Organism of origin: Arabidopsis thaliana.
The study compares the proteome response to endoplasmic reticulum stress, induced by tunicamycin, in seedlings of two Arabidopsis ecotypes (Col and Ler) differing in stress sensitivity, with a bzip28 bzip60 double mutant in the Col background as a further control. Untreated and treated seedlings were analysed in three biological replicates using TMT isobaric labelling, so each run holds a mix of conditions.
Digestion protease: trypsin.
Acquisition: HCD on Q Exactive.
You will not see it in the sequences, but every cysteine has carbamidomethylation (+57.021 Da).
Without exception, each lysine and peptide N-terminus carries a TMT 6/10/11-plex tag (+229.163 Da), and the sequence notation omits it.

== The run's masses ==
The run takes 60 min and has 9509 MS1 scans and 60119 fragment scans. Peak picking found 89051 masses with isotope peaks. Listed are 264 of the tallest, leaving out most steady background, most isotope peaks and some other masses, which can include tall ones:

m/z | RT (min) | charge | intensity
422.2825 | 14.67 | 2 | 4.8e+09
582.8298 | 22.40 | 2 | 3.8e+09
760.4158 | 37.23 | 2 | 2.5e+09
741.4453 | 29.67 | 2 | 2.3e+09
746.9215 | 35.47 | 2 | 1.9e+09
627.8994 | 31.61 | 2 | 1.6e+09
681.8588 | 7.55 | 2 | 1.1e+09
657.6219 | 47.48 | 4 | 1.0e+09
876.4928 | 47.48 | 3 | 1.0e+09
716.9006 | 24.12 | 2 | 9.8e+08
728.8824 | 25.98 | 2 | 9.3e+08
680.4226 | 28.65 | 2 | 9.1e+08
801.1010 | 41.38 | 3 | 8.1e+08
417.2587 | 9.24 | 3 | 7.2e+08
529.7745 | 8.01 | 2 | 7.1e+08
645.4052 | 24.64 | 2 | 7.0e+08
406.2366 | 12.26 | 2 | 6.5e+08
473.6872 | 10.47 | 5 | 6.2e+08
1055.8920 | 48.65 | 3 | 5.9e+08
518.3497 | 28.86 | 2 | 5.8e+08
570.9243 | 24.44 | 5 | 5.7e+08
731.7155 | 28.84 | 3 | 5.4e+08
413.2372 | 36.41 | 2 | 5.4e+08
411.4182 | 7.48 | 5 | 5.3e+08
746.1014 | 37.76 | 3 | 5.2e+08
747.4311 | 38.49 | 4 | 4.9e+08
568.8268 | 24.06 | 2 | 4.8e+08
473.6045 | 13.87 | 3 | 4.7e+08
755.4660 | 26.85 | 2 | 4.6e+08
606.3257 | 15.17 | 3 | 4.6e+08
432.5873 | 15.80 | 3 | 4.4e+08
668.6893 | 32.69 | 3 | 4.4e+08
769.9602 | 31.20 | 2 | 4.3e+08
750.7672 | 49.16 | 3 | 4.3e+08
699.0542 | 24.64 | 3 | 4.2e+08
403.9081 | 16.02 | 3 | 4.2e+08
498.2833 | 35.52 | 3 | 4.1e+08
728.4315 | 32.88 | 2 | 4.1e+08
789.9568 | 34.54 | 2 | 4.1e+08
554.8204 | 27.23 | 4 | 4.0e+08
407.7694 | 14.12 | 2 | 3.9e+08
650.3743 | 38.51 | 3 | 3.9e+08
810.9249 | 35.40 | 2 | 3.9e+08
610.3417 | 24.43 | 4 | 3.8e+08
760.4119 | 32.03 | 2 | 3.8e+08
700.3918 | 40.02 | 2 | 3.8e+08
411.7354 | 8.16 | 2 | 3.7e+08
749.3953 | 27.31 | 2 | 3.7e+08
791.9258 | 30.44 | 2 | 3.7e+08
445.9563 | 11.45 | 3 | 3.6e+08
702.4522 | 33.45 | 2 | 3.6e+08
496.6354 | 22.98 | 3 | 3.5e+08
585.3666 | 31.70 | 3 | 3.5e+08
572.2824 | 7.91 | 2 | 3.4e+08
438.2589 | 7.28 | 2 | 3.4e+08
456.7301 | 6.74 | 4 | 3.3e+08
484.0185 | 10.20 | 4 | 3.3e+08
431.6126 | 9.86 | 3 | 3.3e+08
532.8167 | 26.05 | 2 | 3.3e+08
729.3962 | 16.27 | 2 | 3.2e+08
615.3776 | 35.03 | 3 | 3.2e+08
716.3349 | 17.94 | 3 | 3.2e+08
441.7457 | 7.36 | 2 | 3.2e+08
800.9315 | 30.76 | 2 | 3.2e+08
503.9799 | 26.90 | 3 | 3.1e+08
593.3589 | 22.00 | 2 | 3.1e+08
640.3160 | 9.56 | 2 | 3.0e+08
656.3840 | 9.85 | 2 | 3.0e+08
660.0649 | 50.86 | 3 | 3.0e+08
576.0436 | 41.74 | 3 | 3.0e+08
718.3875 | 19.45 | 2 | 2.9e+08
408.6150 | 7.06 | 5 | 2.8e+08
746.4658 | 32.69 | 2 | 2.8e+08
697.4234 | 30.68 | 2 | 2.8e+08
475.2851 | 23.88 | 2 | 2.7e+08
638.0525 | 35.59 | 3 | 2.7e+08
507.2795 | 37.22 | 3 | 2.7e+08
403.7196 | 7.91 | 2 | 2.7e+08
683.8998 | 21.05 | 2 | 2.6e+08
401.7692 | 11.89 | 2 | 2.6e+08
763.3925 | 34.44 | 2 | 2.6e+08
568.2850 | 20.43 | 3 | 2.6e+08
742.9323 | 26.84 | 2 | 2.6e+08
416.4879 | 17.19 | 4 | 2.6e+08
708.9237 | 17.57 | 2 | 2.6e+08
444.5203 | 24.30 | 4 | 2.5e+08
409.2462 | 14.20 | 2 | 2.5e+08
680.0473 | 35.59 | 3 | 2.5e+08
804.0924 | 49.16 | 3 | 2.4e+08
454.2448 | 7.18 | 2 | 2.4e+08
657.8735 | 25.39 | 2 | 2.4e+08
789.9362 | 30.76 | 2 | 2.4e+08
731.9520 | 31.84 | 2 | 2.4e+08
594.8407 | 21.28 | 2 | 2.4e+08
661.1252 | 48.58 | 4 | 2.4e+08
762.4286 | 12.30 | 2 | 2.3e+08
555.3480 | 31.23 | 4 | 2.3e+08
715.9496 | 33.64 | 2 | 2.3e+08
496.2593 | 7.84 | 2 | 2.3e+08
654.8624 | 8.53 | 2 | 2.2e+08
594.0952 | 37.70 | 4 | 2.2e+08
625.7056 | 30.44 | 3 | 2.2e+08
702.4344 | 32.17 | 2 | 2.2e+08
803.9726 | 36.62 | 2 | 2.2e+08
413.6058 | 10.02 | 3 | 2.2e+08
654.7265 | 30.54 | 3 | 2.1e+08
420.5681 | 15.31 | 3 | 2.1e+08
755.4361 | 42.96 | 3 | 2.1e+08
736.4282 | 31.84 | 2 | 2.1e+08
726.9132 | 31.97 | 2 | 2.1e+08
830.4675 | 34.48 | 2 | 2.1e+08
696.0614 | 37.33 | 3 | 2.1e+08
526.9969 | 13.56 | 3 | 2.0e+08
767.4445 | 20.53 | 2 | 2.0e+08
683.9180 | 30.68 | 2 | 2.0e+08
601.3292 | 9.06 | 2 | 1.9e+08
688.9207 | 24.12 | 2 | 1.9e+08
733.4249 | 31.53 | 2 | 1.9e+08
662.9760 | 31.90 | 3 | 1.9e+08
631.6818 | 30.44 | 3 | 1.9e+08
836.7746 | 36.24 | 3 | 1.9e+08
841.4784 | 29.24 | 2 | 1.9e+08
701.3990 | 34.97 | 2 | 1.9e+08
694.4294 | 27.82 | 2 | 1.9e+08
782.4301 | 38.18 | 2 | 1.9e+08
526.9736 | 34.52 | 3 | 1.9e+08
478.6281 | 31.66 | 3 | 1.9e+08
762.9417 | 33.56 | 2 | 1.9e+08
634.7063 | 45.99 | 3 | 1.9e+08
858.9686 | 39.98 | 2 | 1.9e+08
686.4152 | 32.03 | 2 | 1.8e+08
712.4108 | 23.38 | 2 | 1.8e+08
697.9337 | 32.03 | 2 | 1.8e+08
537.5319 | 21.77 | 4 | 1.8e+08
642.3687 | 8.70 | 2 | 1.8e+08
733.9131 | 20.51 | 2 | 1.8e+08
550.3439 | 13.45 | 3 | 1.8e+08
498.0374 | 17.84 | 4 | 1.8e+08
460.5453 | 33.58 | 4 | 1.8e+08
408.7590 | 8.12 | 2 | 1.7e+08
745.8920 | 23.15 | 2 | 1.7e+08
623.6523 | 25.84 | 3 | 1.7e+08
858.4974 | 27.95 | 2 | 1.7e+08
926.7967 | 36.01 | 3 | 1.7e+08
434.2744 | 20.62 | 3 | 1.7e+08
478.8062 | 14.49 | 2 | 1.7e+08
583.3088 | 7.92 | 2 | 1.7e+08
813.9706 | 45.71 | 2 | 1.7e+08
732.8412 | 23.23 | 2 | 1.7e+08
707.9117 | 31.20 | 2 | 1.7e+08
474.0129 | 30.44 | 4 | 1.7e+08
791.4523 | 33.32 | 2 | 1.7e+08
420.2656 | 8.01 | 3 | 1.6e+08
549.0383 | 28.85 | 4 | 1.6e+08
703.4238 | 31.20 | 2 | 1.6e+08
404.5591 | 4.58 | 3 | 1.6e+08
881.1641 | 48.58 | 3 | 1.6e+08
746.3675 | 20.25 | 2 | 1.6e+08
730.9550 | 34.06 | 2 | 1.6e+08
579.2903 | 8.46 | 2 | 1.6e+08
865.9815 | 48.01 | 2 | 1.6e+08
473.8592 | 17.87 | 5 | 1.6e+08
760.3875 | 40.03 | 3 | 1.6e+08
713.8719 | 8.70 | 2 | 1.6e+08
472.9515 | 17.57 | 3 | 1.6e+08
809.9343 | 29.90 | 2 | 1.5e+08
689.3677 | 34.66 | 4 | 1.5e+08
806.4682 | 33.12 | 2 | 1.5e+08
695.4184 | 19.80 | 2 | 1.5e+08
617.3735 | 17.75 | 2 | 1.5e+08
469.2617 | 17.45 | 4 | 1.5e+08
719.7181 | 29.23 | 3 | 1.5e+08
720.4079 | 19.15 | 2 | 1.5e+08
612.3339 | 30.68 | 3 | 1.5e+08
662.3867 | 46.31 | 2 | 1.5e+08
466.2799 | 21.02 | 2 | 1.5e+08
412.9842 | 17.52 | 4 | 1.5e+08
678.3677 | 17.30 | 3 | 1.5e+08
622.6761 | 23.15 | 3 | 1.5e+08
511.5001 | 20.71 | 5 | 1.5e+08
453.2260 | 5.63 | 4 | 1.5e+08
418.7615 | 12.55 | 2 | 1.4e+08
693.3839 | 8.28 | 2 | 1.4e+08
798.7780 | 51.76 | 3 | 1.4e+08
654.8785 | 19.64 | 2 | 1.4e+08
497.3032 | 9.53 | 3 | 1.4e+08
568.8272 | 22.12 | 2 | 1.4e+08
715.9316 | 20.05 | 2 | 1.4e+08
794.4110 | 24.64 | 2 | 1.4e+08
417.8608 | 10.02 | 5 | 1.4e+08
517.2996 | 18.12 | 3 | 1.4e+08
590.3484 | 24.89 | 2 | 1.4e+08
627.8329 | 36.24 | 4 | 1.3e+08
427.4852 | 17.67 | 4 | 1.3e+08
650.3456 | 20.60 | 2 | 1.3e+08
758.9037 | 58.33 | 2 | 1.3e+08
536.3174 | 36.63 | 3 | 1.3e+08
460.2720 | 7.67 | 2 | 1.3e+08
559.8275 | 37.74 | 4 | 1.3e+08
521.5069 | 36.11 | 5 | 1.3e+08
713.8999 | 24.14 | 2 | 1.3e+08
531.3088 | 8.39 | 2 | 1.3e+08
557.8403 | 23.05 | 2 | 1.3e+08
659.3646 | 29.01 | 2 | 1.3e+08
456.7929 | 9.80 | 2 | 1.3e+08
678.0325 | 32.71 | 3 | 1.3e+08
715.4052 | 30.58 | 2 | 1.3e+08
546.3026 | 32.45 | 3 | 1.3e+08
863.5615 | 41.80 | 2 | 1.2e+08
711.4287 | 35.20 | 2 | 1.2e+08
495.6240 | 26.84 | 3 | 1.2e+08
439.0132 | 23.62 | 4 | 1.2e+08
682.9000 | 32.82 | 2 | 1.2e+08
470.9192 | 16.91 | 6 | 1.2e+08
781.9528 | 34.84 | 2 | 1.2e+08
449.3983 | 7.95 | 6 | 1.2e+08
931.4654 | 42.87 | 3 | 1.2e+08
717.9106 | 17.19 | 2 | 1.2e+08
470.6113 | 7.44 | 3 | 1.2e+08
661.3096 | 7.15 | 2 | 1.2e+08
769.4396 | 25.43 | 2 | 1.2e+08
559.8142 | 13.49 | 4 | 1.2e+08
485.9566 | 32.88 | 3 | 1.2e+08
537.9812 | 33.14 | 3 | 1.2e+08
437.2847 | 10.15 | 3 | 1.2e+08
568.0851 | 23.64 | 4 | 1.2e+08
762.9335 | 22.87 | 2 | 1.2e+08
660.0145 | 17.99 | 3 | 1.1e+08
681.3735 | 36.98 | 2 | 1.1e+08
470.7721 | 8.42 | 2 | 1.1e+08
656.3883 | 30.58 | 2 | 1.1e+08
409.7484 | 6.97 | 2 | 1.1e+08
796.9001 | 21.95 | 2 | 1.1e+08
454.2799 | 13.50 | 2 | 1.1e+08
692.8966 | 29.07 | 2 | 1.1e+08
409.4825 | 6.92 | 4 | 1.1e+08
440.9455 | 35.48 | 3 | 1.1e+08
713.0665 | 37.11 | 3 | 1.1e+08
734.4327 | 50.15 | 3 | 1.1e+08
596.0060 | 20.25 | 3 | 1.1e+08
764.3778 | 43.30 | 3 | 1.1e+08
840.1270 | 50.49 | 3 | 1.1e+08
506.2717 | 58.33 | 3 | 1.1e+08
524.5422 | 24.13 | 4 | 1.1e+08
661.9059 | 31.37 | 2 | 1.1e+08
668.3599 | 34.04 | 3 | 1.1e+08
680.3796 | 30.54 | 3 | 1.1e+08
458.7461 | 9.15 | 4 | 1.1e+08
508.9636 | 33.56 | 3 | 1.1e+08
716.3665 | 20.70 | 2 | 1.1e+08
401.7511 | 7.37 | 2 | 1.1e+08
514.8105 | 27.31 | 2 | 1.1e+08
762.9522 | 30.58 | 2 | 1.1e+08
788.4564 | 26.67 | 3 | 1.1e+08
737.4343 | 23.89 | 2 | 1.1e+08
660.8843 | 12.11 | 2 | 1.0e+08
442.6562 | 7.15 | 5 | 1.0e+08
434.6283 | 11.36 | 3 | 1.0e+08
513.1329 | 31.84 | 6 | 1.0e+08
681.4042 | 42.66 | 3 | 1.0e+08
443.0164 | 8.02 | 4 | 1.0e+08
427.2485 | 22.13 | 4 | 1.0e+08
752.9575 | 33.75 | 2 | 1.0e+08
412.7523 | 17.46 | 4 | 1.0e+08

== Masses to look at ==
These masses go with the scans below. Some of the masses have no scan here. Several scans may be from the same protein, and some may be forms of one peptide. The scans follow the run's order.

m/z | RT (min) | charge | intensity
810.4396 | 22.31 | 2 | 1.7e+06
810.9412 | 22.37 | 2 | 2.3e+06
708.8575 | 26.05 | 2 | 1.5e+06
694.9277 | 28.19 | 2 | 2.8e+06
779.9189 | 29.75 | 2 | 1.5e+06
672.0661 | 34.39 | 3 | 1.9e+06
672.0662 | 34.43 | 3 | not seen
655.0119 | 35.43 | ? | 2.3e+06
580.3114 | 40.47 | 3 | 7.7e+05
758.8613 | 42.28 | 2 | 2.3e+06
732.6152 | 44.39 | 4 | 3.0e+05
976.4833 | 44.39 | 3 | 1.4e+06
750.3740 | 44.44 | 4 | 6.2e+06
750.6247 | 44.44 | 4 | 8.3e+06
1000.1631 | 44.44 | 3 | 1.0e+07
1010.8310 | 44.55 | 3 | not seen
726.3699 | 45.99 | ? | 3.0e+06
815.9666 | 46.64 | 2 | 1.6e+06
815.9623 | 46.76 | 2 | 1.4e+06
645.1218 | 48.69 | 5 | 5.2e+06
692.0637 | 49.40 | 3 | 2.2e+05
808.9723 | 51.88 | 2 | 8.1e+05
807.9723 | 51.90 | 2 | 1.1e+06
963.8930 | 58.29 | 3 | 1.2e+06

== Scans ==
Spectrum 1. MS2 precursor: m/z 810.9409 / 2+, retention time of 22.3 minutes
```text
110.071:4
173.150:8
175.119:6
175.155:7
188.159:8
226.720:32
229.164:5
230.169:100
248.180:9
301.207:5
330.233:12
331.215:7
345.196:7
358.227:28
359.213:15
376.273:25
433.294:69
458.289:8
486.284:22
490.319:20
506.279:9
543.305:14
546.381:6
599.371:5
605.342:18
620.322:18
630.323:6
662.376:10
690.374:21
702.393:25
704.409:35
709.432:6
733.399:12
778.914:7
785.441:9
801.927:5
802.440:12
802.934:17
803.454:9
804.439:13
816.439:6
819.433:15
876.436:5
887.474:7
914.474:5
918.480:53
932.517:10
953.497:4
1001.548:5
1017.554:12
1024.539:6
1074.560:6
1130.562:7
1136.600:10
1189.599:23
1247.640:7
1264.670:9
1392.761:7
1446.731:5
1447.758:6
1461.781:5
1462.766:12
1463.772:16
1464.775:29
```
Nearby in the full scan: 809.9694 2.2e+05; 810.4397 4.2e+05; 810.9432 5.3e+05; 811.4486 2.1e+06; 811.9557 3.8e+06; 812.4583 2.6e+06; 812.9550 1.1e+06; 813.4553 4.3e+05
Best candidate: EFNLANPDNK selected as M+1 (99%)
Fragment ions: [(376.273, "y1"), (490.319, "y2"), (605.342, "y3"), (702.393, "y4"), (816.439, "y5"), (887.474, "y6"), (359.213, "b1"), (506.279, "b2"), (620.322, "b3"), (733.399, "b4"), (804.439, "b5"), (918.480, "b6"), (1130.562, "b8"), (331.215, "a1"), (801.927, "precursor-17^2"), (230.169, "whole tag"), (802.440, "precursor-17^2 13C"), (802.934, "precursor-17^2 13C2")]

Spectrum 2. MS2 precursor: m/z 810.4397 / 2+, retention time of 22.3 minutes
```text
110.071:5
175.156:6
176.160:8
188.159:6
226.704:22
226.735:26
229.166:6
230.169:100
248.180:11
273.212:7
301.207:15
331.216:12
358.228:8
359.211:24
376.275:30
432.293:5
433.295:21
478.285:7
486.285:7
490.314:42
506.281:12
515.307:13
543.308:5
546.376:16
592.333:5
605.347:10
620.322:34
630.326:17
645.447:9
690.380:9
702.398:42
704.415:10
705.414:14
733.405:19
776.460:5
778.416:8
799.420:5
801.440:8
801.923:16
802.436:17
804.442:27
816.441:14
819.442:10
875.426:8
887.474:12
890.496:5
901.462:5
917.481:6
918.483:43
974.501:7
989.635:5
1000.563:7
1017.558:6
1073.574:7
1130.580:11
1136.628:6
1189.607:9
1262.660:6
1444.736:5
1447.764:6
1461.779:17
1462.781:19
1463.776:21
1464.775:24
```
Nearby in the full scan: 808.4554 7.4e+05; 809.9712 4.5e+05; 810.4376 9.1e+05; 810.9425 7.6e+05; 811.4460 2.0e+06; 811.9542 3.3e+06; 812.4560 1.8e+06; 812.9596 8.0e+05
Best candidate: EFNLANPDNK (99%)
Fragment ions: [(376.275, "y1"), (490.314, "y2"), (605.347, "y3"), (702.398, "y4"), (816.441, "y5"), (887.474, "y6"), (1000.563, "y7"), (359.211, "b1"), (506.281, "b2"), (620.322, "b3"), (733.405, "b4"), (804.442, "b5"), (918.483, "b6"), (1130.580, "b8"), (799.420, "y5-17"), (901.462, "b6-17"), (331.216, "a1"), (478.285, "a2"), (592.333, "a3"), (705.414, "a4"), (890.496, "a6"), (801.440, "precursor-18^2"), (801.923, "precursor-17^2"), (230.169, "whole tag"), (802.436, "precursor-17^2 13C")]

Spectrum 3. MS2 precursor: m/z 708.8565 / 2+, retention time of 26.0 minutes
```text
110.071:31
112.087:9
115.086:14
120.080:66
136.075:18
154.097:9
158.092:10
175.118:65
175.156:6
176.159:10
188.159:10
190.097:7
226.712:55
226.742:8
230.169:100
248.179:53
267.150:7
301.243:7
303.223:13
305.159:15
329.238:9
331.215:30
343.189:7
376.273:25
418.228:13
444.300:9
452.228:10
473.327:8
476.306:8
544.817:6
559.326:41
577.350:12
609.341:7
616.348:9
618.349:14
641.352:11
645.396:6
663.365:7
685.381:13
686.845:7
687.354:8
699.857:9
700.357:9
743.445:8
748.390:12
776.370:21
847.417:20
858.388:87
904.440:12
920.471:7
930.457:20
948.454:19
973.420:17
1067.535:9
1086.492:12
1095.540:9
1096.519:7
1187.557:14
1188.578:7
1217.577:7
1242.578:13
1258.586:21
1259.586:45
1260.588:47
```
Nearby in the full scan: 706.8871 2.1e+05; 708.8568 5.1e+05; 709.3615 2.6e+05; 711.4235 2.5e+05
Best candidate: TIDGCATFFR (99%)
Fragment ions: [(175.118, "y1"), (641.352, "y5"), (858.388, "y7"), (973.420, "y8"), (1086.492, "y9"), (331.215, "b1"), (444.300, "b2"), (559.326, "b3"), (616.348, "b4"), (776.370, "b5"), (847.417, "b6"), (948.454, "b7"), (1095.540, "b8"), (1242.578, "b9"), (158.092, "y1-17"), (305.159, "y2-17"), (452.228, "y3-17"), (930.457, "b7-18"), (303.223, "a1"), (748.390, "a5"), (920.471, "a7"), (1067.535, "a8"), (699.857, "precursor-18^2"), (700.357, "precursor-17^2"), (112.087, "imm R-17"), (120.080, "imm F"), (230.169, "whole tag")]

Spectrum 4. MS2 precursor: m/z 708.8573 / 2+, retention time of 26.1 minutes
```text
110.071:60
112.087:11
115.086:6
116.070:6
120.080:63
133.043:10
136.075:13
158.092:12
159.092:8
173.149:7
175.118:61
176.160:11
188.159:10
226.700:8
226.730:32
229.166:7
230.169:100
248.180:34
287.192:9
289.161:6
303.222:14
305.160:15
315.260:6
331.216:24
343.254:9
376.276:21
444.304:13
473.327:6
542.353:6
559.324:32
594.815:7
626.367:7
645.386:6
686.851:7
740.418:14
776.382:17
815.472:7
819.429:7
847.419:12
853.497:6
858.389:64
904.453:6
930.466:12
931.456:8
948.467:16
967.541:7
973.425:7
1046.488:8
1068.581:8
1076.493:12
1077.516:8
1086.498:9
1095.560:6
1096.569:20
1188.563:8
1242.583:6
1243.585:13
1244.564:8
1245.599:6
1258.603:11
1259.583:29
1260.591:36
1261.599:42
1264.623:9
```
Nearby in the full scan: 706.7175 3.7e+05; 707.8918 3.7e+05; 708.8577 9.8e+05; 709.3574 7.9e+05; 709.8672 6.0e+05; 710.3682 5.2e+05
Same precursor as scan 3 and at about the same time. The peaks in common include scan 3's b5, b6, b7, b9, y1, y7, y8 and y9.
Best candidate: TIDGCATFFR (99%)
Fragment ions: [(175.118, "y1"), (858.389, "y7"), (973.425, "y8"), (1086.498, "y9"), (331.216, "b1"), (444.304, "b2"), (559.324, "b3"), (776.382, "b5"), (847.419, "b6"), (948.467, "b7"), (1242.583, "b9"), (158.092, "y1-17"), (305.160, "y2-17"), (930.466, "b7-18"), (1077.516, "b8-18"), (303.222, "a1"), (819.429, "a6"), (112.087, "imm R-17"), (120.080, "imm F"), (133.043, "imm C(cam)"), (230.169, "whole tag"), (931.456, "b7-18 13C")]

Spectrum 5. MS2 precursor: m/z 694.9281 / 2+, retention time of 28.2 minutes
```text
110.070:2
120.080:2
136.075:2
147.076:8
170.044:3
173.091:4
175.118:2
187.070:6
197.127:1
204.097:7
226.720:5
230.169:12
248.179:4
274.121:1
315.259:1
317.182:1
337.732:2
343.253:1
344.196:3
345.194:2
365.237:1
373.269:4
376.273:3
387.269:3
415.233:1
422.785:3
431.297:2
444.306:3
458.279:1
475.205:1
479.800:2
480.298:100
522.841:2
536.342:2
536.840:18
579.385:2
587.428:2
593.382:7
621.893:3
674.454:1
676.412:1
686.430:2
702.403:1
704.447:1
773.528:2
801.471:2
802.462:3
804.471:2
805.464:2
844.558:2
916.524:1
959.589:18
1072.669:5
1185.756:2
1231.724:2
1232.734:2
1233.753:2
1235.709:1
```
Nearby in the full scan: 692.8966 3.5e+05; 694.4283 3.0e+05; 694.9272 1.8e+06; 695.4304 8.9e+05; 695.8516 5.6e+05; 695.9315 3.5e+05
Best candidate: KSVADILGQ (99%)
Fragment ions: [(147.076, "y1"), (204.097, "y2"), (317.182, "y3"), (587.428, "b1"), (674.454, "b2"), (773.528, "b3"), (844.558, "b4"), (422.785, "b4^2"), (959.589, "b5"), (480.298, "b5^2"), (1072.669, "b6"), (536.840, "b6^2"), (1185.756, "b7"), (593.382, "b7^2"), (621.893, "b8^2"), (187.070, "y2-17"), (230.169, "whole tag")]

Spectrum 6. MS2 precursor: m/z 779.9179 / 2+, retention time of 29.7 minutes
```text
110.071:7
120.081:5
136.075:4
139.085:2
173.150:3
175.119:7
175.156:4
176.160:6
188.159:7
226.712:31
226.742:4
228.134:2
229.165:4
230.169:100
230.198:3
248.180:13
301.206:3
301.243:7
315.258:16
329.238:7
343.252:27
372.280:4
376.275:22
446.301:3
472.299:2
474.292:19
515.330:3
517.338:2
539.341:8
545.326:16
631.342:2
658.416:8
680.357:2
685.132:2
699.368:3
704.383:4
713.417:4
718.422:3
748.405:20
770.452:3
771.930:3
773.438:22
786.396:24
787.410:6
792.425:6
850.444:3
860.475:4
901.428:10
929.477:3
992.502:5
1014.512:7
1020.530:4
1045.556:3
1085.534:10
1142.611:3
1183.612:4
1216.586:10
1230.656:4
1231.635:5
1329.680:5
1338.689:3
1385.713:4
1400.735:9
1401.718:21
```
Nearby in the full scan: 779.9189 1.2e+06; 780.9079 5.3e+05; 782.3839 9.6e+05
Best candidate: LMALDSCYK (99%)
Fragment ions: [(376.275, "y1"), (539.341, "y2"), (699.368, "y3"), (786.396, "y4"), (901.428, "y5"), (1014.512, "y6"), (1085.534, "y7"), (1216.586, "y8"), (343.252, "b1"), (474.292, "b2"), (545.326, "b3"), (658.416, "b4"), (773.438, "b5"), (860.475, "b6"), (315.258, "a1"), (446.301, "a2"), (517.338, "a3"), (136.075, "imm Y"), (230.169, "whole tag"), (787.410, "y4 13C")]

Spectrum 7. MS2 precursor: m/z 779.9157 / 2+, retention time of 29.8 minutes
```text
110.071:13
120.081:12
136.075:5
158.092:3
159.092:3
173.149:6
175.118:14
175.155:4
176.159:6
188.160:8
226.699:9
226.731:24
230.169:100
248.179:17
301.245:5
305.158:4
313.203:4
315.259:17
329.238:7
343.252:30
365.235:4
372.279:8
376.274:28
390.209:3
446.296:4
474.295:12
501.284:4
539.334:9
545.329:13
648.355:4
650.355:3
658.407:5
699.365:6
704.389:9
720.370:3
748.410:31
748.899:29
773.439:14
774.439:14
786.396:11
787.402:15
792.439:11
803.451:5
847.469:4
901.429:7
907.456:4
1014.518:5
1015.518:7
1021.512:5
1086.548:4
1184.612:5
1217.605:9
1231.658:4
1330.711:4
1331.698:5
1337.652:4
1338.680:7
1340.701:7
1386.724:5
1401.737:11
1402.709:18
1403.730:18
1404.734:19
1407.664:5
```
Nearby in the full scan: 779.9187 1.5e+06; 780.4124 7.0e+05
Same precursor as scan 6 and at about the same time. The peaks in common include that scan's b3, b4, b5, y1, y2, y3, y4 and y5.
Best candidate: LMALDSCYK (99%)
Fragment ions: [(376.274, "y1"), (539.334, "y2"), (699.365, "y3"), (786.396, "y4"), (901.429, "y5"), (343.252, "b1"), (474.295, "b2"), (545.329, "b3"), (658.407, "b4"), (773.439, "b5"), (315.259, "a1"), (446.296, "a2"), (136.075, "imm Y"), (230.169, "whole tag")]

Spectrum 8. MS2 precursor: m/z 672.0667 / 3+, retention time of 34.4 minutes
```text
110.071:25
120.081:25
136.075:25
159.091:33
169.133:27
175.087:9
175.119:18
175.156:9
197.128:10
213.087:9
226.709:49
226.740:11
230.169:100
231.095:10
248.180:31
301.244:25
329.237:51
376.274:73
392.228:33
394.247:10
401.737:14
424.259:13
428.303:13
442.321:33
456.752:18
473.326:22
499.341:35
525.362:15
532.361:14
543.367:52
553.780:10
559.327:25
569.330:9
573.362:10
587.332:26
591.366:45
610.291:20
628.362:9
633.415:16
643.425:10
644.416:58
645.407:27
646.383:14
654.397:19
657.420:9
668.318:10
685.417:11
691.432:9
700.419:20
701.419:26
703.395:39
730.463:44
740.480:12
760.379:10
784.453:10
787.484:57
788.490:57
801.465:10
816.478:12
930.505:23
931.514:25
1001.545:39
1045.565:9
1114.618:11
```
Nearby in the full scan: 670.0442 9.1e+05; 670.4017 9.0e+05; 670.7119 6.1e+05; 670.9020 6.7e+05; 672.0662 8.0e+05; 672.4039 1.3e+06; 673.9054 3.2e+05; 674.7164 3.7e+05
Best candidate: AAQSLTEAIIPVSQK (99%)
Fragment ions: [(376.274, "y1"), (591.366, "y3"), (787.484, "y5"), (394.247, "y5^2"), (587.332, "b4"), (700.419, "b5"), (801.465, "b6"), (930.505, "b7"), (1001.545, "b8"), (1114.618, "b9"), (573.362, "y3-18"), (569.330, "b4-18"), (230.169, "whole tag"), (788.490, "y5 13C"), (931.514, "b7 13C")]

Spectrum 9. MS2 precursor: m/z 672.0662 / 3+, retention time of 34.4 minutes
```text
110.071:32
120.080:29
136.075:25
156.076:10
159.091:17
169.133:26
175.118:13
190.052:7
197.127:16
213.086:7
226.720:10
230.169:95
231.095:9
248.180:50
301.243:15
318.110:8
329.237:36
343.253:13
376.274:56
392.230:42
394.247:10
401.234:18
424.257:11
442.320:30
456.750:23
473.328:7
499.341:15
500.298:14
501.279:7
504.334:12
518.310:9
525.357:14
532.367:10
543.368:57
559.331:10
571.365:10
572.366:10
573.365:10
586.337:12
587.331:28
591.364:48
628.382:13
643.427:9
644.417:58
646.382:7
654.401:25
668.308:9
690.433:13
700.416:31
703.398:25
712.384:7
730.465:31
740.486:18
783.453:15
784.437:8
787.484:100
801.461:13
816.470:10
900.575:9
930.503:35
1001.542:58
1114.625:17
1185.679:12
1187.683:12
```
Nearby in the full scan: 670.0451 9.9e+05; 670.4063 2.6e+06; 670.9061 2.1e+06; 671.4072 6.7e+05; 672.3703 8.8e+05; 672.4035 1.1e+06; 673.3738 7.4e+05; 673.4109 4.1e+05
Same precursor as scan 8 and at about the same time. Recurring here: scan 8's b6, b7, b8, b9, y1, y3, y5 and y5^2.
Best candidate: AAQSLTEAIIPVSQK (99%)
Fragment ions: [(376.274, "y1"), (504.334, "y2"), (591.364, "y3"), (690.433, "y4"), (787.484, "y5"), (394.247, "y5^2"), (900.575, "y6"), (500.298, "b3"), (587.331, "b4"), (700.416, "b5"), (801.461, "b6"), (930.503, "b7"), (1001.542, "b8"), (1114.625, "b9"), (783.453, "b6-18"), (784.437, "b6-17"), (559.331, "a4"), (230.169, "whole tag")]

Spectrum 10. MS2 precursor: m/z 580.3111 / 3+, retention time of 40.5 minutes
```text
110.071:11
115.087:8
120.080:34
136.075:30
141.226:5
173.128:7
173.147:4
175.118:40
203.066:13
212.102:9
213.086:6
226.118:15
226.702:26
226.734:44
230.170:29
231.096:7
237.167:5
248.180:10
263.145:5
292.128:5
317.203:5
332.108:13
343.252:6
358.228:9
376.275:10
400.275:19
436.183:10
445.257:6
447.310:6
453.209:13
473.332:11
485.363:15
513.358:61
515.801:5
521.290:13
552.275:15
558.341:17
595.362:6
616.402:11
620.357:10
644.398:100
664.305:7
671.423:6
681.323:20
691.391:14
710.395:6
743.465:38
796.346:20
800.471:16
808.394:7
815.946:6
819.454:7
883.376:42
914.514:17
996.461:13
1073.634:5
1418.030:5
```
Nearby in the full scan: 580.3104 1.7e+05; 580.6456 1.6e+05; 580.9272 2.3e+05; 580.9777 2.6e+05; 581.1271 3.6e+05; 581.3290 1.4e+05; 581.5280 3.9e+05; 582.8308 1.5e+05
Best candidate: LGIMVISDEVYDR (99%)
Fragment ions: [(175.118, "y1"), (453.209, "y3"), (552.275, "y4"), (681.323, "y5"), (796.346, "y6"), (883.376, "y7"), (996.461, "y8"), (343.252, "b1"), (400.275, "b2"), (513.358, "b3"), (644.398, "b4"), (743.465, "b5"), (436.183, "y3-17"), (485.363, "a3"), (616.402, "a4"), (203.066, "int. SD"), (332.108, "int. SDE"), (136.075, "imm Y"), (230.170, "whole tag")]

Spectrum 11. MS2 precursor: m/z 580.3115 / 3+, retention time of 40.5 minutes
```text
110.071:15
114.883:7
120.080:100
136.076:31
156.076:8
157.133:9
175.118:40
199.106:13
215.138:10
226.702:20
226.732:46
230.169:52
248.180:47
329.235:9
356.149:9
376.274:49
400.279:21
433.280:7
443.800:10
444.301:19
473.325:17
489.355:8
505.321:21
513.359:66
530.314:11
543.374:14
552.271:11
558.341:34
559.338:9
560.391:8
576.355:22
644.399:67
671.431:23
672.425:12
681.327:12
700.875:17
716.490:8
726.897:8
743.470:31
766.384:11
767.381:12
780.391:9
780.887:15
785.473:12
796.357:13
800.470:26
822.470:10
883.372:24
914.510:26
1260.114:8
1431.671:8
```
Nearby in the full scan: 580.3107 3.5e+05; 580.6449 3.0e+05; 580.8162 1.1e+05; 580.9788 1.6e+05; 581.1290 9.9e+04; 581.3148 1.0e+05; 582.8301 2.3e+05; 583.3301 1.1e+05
The same precursor as scan 10 and at about the same time. Recurring here: scan 10's b3, b4, b5, y1, y4, y5, y6 and y7.
Best candidate: LGIMVISDEVYDR (99%)
Fragment ions: [(175.118, "y1"), (552.271, "y4"), (681.327, "y5"), (796.357, "y6"), (883.372, "y7"), (400.279, "b2"), (513.359, "b3"), (644.399, "b4"), (743.470, "b5"), (136.076, "imm Y"), (230.169, "whole tag")]

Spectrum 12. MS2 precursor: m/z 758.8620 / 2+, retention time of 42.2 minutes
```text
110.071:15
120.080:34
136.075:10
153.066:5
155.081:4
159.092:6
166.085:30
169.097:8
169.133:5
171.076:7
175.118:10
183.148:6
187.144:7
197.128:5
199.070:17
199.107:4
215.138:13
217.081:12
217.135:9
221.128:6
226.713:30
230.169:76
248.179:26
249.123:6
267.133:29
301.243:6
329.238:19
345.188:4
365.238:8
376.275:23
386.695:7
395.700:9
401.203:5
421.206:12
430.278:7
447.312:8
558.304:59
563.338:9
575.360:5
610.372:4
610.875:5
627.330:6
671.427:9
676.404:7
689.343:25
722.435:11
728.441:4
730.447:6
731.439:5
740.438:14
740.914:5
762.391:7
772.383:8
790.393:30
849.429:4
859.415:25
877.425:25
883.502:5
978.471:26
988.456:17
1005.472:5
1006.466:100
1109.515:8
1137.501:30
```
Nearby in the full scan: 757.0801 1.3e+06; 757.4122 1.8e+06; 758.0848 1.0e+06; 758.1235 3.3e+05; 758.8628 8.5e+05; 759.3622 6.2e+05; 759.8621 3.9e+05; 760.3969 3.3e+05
Best candidate: VNDMTSEMITF (99%)
Fragment ions: [(166.085, "y1"), (267.133, "y2"), (329.238, "b1"), (558.304, "b3"), (689.343, "b4"), (790.393, "b5"), (877.425, "b6"), (1006.466, "b7"), (1137.501, "b8"), (249.123, "y2-18"), (772.383, "b5-18"), (859.415, "b6-18"), (988.456, "b7-18"), (301.243, "a1"), (762.391, "a5"), (849.429, "a6"), (978.471, "a7"), (1109.515, "a8"), (187.144, "int. IT-28"), (197.128, "int. IT-18"), (199.070, "int. SE-18"), (215.138, "int. IT"), (217.081, "int. SE"), (120.080, "imm F"), (230.169, "whole tag")]

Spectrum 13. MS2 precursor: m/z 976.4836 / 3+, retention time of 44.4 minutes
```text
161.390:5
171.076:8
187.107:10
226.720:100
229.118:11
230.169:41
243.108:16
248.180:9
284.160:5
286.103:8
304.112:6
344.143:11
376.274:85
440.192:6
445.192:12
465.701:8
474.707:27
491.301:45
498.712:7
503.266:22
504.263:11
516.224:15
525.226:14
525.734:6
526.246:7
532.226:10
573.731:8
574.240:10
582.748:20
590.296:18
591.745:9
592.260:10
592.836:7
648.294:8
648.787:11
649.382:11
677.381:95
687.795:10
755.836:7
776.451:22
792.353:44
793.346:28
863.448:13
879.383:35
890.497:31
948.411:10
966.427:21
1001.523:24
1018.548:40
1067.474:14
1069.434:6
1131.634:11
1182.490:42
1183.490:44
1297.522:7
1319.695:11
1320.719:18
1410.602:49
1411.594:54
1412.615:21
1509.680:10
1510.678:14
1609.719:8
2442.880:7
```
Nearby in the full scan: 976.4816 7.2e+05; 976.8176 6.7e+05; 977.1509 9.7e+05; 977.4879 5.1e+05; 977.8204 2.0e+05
Best candidate: SGESSDSSTDLDVVSTIQNVWDK (99%)
Fragment ions: [(376.274, "y1"), (491.301, "y2"), (677.381, "y3"), (776.451, "y4"), (890.497, "y5"), (1018.548, "y6"), (1131.634, "y7"), (1319.695, "y9"), (503.266, "b3"), (590.296, "b4"), (792.353, "b6"), (879.383, "b7"), (966.427, "b8"), (1067.474, "b9"), (1182.490, "b10"), (1410.602, "b12"), (1509.680, "b13"), (1001.523, "y6-17"), (948.411, "b8-18"), (187.107, "int. VS"), (229.118, "int. DL"), (243.108, "int. QN"), (286.103, "int. ESS-18"), (304.112, "int. ESS"), (344.143, "int. DLD"), (445.192, "int. TDLD"), (230.169, "whole tag"), (504.263, "b3 13C"), (793.346, "b6 13C"), (1183.490, "b10 13C"), (1411.594, "b12 13C"), (1412.615, "b12 13C2"), (1510.678, "b13 13C")]

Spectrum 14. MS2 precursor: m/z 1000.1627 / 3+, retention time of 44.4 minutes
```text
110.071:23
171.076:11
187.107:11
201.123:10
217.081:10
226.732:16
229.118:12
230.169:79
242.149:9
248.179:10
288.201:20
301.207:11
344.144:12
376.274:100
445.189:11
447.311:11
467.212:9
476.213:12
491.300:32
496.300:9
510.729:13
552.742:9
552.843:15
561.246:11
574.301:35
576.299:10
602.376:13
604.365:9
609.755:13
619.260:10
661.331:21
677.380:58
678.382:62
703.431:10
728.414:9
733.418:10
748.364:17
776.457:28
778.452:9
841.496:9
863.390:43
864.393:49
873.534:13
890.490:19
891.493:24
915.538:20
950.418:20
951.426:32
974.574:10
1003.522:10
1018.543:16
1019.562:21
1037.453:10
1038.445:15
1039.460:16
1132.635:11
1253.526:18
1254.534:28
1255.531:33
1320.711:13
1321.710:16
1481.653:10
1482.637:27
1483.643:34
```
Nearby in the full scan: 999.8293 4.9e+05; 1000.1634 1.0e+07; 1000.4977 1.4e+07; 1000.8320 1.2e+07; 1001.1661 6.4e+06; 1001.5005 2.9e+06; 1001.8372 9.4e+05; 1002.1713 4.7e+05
Against scan 13, the neutral mass is about 71.04 Da heavier. Shared peaks include scan 13's y1, y2, y3, y5 and y6. Moved by the same mass: scan 13's b3 to 574.301 (b4 here), b4 to 661.331 (b5 here), b6 to 863.390 (b7 here), b7 to 950.418 (b8 here), b8 to 1037.453 (b9 here).
Best candidate: ASGESSDSSTDLDVVSTIQNVWDK (99%)
Fragment ions: [(376.274, "y1"), (491.300, "y2"), (677.380, "y3"), (890.490, "y5"), (1018.543, "y6"), (301.207, "b1"), (574.301, "b4"), (661.331, "b5"), (748.364, "b6"), (863.390, "b7"), (950.418, "b8"), (1037.453, "b9"), (1253.526, "b11"), (344.144, "int. DLD"), (445.189, "int. TDLD"), (230.169, "whole tag"), (1254.534, "b11 13C"), (1255.531, "b11 13C2")]

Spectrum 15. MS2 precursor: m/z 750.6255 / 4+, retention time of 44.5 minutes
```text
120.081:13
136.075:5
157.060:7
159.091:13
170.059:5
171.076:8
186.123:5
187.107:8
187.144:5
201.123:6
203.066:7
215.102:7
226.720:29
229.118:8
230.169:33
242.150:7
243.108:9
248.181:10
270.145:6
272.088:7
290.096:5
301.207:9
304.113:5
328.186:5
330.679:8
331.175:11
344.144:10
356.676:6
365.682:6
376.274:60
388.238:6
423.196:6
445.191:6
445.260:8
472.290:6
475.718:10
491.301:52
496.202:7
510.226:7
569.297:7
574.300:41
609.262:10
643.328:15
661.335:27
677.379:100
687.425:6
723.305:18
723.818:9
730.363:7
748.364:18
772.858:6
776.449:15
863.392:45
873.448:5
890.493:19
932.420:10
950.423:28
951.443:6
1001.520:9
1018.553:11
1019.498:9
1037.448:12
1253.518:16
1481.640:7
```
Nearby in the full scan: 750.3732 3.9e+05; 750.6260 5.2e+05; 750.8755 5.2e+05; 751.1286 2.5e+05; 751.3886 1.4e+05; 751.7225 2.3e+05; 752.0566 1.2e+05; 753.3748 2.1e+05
Best candidate: ASGESSDSSTDLDVVSTIQNVWDK selected as M+1 (99%)
Fragment ions: [(376.274, "y1"), (491.301, "y2"), (677.379, "y3"), (776.449, "y4"), (890.493, "y5"), (1018.553, "y6"), (301.207, "b1"), (388.238, "b2"), (445.260, "b3"), (574.300, "b4"), (661.335, "b5"), (748.364, "b6"), (863.392, "b7"), (950.423, "b8"), (1037.448, "b9"), (1253.518, "b11"), (1481.640, "b13"), (330.679, "y3-17^2"), (1001.520, "y6-17"), (643.328, "b5-18"), (730.363, "b6-18"), (932.420, "b8-18"), (187.107, "int. VS"), (201.123, "int. DL-28"), (203.066, "int. SD"), (215.102, "int. DV"), (229.118, "int. DL"), (242.150, "int. IQ"), (243.108, "int. QN"), (272.088, "int. SSD-18"), (290.096, "int. SSD"), (304.113, "int. ESS"), (328.186, "int. LDV"), (344.144, "int. DLD"), (445.191, "int. TDLD"), (159.091, "imm W"), (230.169, "whole tag"), (331.175, "y3-17^2 13C")]

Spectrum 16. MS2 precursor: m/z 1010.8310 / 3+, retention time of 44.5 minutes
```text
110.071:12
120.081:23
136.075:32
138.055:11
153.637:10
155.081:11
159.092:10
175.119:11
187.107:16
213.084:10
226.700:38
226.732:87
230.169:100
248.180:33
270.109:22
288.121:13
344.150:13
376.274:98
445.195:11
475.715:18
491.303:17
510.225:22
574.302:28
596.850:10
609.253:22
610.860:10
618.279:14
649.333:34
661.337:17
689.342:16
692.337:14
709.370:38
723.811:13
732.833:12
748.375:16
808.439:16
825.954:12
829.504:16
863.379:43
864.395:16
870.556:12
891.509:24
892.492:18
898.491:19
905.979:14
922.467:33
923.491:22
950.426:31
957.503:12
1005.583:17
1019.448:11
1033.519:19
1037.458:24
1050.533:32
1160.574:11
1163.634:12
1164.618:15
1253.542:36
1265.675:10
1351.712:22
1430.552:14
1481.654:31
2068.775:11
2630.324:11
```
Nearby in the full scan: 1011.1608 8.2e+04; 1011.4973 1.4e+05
Against scan 14, this peptide measures about 32.00 Da heavier. Shared peaks include that scan's b5, b6, b7, b8, b9, b11, y1 and y2. Shifted by that mass: that scan's y3 to 709.370, y6 to 1050.533.
Best candidate: ASGESSDSSTDLDVVSTIQNVW(diox)DK (90%)
Fragment ions: [(376.274, "y1"), (491.303, "y2"), (709.370, "y3"), (808.439, "y4"), (922.467, "y5"), (1050.533, "y6"), (1163.634, "y7"), (1351.712, "y9"), (574.302, "b4"), (661.337, "b5"), (748.375, "b6"), (863.379, "b7"), (950.426, "b8"), (1037.458, "b9"), (1253.542, "b11"), (1481.654, "b13"), (692.337, "y3-17"), (1033.519, "y6-17"), (1019.448, "b9-18"), (344.150, "int. DLD"), (445.195, "int. TDLD"), (159.092, "imm W"), (230.169, "whole tag"), (864.395, "b7 13C"), (1164.618, "y7 13C")]

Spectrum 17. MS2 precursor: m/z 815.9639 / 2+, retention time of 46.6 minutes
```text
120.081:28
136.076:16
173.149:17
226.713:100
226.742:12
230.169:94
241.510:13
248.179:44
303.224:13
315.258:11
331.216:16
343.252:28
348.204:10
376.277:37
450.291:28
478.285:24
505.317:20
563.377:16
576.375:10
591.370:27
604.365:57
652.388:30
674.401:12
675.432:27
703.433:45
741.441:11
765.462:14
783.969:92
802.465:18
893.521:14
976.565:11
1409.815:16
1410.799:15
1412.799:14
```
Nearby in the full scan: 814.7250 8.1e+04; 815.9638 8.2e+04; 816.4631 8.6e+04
Best candidate: TFLM(ox)QLFEK (99%)
Fragment ions: [(376.277, "y1"), (505.317, "y2"), (652.388, "y3"), (765.462, "y4"), (893.521, "y5"), (331.216, "b1"), (478.285, "b2"), (591.370, "b3"), (976.565, "y6-64"), (674.401, "b4-64"), (802.465, "b5-64"), (303.224, "a1"), (450.291, "a2"), (563.377, "a3"), (783.969, "precursor-64^2"), (120.081, "imm F"), (230.169, "whole tag")]

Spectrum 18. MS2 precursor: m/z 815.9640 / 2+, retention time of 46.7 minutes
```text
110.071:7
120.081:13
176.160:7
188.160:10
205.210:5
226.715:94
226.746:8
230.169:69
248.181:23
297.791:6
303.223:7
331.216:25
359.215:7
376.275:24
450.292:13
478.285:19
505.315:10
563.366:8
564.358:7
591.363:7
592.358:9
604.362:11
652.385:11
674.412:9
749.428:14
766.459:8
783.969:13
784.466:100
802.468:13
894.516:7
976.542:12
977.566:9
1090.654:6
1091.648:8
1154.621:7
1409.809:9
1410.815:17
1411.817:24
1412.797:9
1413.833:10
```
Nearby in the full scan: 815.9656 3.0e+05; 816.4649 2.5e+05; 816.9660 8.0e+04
The same precursor as scan 17 and at about the same time. The peaks in common include that scan's b1, b2, b3, y1, y2 and y3.
Best candidate: TFLM(ox)QLFEK (99%)
Fragment ions: [(376.275, "y1"), (505.315, "y2"), (652.385, "y3"), (331.216, "b1"), (478.285, "b2"), (591.363, "b3"), (674.412, "b4-64"), (802.468, "b5-64"), (303.223, "a1"), (450.292, "a2"), (563.366, "a3"), (783.969, "precursor-64^2"), (120.081, "imm F"), (230.169, "whole tag")]

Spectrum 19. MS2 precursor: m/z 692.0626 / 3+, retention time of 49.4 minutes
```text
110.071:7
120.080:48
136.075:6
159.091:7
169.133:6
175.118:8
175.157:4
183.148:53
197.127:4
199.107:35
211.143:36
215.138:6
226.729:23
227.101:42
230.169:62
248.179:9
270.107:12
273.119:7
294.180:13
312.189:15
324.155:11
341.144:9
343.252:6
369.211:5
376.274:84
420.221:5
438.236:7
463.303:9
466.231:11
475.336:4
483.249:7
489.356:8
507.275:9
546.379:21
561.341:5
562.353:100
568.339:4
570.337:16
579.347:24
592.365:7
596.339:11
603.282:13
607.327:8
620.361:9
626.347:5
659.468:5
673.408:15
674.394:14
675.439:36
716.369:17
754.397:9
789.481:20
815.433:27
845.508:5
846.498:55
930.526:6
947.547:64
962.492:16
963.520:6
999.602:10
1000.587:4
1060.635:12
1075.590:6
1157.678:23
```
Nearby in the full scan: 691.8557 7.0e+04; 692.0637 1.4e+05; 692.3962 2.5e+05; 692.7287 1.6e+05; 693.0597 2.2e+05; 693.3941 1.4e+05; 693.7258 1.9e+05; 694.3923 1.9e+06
Best candidate: EEN(deam)LVFLPGDALGLK (95%)
Fragment ions: [(376.274, "y1"), (489.356, "y2"), (546.379, "y3"), (659.468, "y4"), (845.508, "y6"), (999.602, "y8"), (603.282, "b3"), (716.369, "b4"), (815.433, "b5"), (962.492, "b6"), (1075.590, "b7"), (270.107, "int. PGD"), (341.144, "int. PGDA"), (120.080, "imm F"), (230.169, "whole tag")]

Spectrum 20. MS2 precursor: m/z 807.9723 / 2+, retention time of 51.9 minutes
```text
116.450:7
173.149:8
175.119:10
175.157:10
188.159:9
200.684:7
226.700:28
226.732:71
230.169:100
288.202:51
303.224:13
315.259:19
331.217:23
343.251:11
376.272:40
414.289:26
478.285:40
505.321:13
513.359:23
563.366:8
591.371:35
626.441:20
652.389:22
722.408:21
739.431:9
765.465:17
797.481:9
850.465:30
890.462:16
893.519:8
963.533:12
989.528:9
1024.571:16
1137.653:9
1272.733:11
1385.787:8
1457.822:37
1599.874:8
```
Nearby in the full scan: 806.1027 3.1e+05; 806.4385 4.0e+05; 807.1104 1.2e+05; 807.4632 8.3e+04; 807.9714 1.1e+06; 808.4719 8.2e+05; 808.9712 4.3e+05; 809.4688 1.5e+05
Compared with scan 17, the neutral mass is about 15.98 Da lighter. The peaks in common include scan 17's b1, b2, b3, y1, y2, y3, y4 and y5.
Best candidate: TFLMQLFEK (90%)
Fragment ions: [(376.272, "y1"), (505.321, "y2"), (652.389, "y3"), (765.465, "y4"), (893.519, "y5"), (1024.571, "y6"), (1137.653, "y7"), (331.217, "b1"), (478.285, "b2"), (591.371, "b3"), (722.408, "b4"), (850.465, "b5"), (963.533, "b6"), (303.224, "a1"), (563.366, "a3"), (230.169, "whole tag")]
Likely co-fragmented peptide: IAVLVGTITDDLR, charge 2, m/z 807.98; its peaks: y1 175.119, y2 288.202, b2 414.289, b3 513.359, b4 626.441, y8 890.462, y9 989.528

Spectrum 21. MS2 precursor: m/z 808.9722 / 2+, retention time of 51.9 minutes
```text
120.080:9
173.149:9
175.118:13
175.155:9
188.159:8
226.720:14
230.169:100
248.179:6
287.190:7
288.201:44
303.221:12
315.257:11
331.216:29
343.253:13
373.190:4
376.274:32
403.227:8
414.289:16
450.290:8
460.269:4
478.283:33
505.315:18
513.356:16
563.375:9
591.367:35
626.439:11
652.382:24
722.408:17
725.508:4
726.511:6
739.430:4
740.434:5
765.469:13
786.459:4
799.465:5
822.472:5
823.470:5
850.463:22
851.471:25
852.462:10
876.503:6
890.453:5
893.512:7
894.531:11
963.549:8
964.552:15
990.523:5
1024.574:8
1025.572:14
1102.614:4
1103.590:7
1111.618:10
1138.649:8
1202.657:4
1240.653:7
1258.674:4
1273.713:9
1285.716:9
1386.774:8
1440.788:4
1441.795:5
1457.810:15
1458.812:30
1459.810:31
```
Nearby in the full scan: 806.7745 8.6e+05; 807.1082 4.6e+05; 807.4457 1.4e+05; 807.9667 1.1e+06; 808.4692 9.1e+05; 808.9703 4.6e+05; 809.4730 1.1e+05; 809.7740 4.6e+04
Best candidate: TFLMQLFEK selected as M+2 (98%)
Fragment ions: [(376.274, "y1"), (505.315, "y2"), (652.382, "y3"), (765.469, "y4"), (1024.574, "y6"), (331.216, "b1"), (478.283, "b2"), (591.367, "b3"), (722.408, "b4"), (850.463, "b5"), (963.549, "b6"), (876.503, "y5-17"), (460.269, "b2-18"), (303.221, "a1"), (450.290, "a2"), (563.375, "a3"), (822.472, "a5"), (373.190, "int. LMQ"), (120.080, "imm F"), (230.169, "whole tag"), (823.470, "a5 13C"), (851.471, "b5 13C"), (852.462, "b5 13C2"), (964.552, "b6 13C"), (1025.572, "y6 13C")]

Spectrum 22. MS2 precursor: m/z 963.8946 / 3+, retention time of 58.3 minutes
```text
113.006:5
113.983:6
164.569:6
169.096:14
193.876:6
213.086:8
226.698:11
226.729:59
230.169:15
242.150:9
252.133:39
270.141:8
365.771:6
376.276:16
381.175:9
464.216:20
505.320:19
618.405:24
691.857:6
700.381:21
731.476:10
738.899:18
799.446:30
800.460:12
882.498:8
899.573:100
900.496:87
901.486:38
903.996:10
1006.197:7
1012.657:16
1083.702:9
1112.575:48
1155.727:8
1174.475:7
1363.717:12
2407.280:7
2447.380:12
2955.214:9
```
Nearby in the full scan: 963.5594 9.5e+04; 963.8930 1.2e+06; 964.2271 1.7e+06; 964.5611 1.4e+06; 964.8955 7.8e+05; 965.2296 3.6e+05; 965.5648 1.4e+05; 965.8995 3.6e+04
Best candidate: QNLDVTPDPATIIQAALPAILEK (99%)
Fragment ions: [(376.276, "y1"), (505.320, "y2"), (618.405, "y3"), (731.476, "y4"), (899.573, "y6"), (1012.657, "y7"), (1083.702, "y8"), (700.381, "b4"), (799.446, "b5"), (900.496, "b6"), (1112.575, "b8"), (882.498, "b6-18"), (1363.717, "b11-18"), (169.096, "int. PA"), (213.086, "int. PD"), (242.150, "int. IQ"), (252.133, "int. PAT-18"), (270.141, "int. PAT"), (381.175, "int. PDPA"), (230.169, "whole tag"), (800.460, "b5 13C"), (901.486, "b6 13C")]

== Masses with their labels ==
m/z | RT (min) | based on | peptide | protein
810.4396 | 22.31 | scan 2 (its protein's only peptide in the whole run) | EFNLANPDNK | HMGB5 (rests on one peptide)
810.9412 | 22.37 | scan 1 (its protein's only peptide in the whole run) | EFNLANPDNK selected as M+1 | HMGB5 (rests on one peptide)
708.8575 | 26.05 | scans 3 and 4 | TIDGCATFFR | CCR4-1
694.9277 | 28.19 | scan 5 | KSVADILGQ | CURT1C
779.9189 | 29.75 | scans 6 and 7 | LMALDSCYK | HMGS
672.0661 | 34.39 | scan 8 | AAQSLTEAIIPVSQK | CCR4-1
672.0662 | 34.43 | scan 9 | AAQSLTEAIIPVSQK | CCR4-1
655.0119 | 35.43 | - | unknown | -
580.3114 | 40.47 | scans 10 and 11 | LGIMVISDEVYDR | SUR1
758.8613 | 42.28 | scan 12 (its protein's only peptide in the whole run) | VNDMTSEMITF | NSP1 (rests on one peptide)
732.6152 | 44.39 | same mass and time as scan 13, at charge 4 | SGESSDSSTDLDVVSTIQNVWDK | CURT1C
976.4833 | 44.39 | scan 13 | SGESSDSSTDLDVVSTIQNVWDK | CURT1C
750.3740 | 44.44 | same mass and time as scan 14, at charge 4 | ASGESSDSSTDLDVVSTIQNVWDK | CURT1C
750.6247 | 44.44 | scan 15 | ASGESSDSSTDLDVVSTIQNVWDK selected as M+1 | CURT1C
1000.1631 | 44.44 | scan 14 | ASGESSDSSTDLDVVSTIQNVWDK | CURT1C
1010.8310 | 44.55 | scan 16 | ASGESSDSSTDLDVVSTIQNVW(diox)DK | CURT1C
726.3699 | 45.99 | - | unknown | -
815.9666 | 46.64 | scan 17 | TFLM(ox)QLFEK | HMGS
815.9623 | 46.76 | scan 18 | TFLM(ox)QLFEK | HMGS
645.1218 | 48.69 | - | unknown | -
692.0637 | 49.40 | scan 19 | EEN(deam)LVFLPGDALGLK | SUR1
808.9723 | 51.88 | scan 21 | TFLMQLFEK selected as M+2 | HMGS
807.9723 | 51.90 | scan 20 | TFLMQLFEK | HMGS
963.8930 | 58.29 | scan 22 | QNLDVTPDPATIIQAALPAILEK | SUR1

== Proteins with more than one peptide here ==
- Scans 3, 4, 8 and 9: 2 peptides of Carbon catabolite repressor protein 4 homolog 1 (CCR4-1, Q8W0Z9). These scans cover residues 336-345 and 362-376 of its 602 residues.
- Scans 5, 13, 14, 15 and 16: 3 peptides of Protein CURVATURE THYLAKOID 1C, chloroplastic (CURT1C, Q9M812). These scans cover residues 56-79 and 148-156 of its 156 residues.
- Scans 6, 7, 17, 18, 20 and 21: 2 peptides of Hydroxymethylglutaryl-CoA synthase (HMGS, P54873). These scans cover residues 94-102 and 214-222 of its 461 residues.
- Scans 10, 11, 19 and 22: 3 peptides of S-alkyl-thiohydroximate lyase SUR1 (SUR1, Q9SIV0). These scans cover residues 236-248, 308-330 and 397-411 of its 462 residues.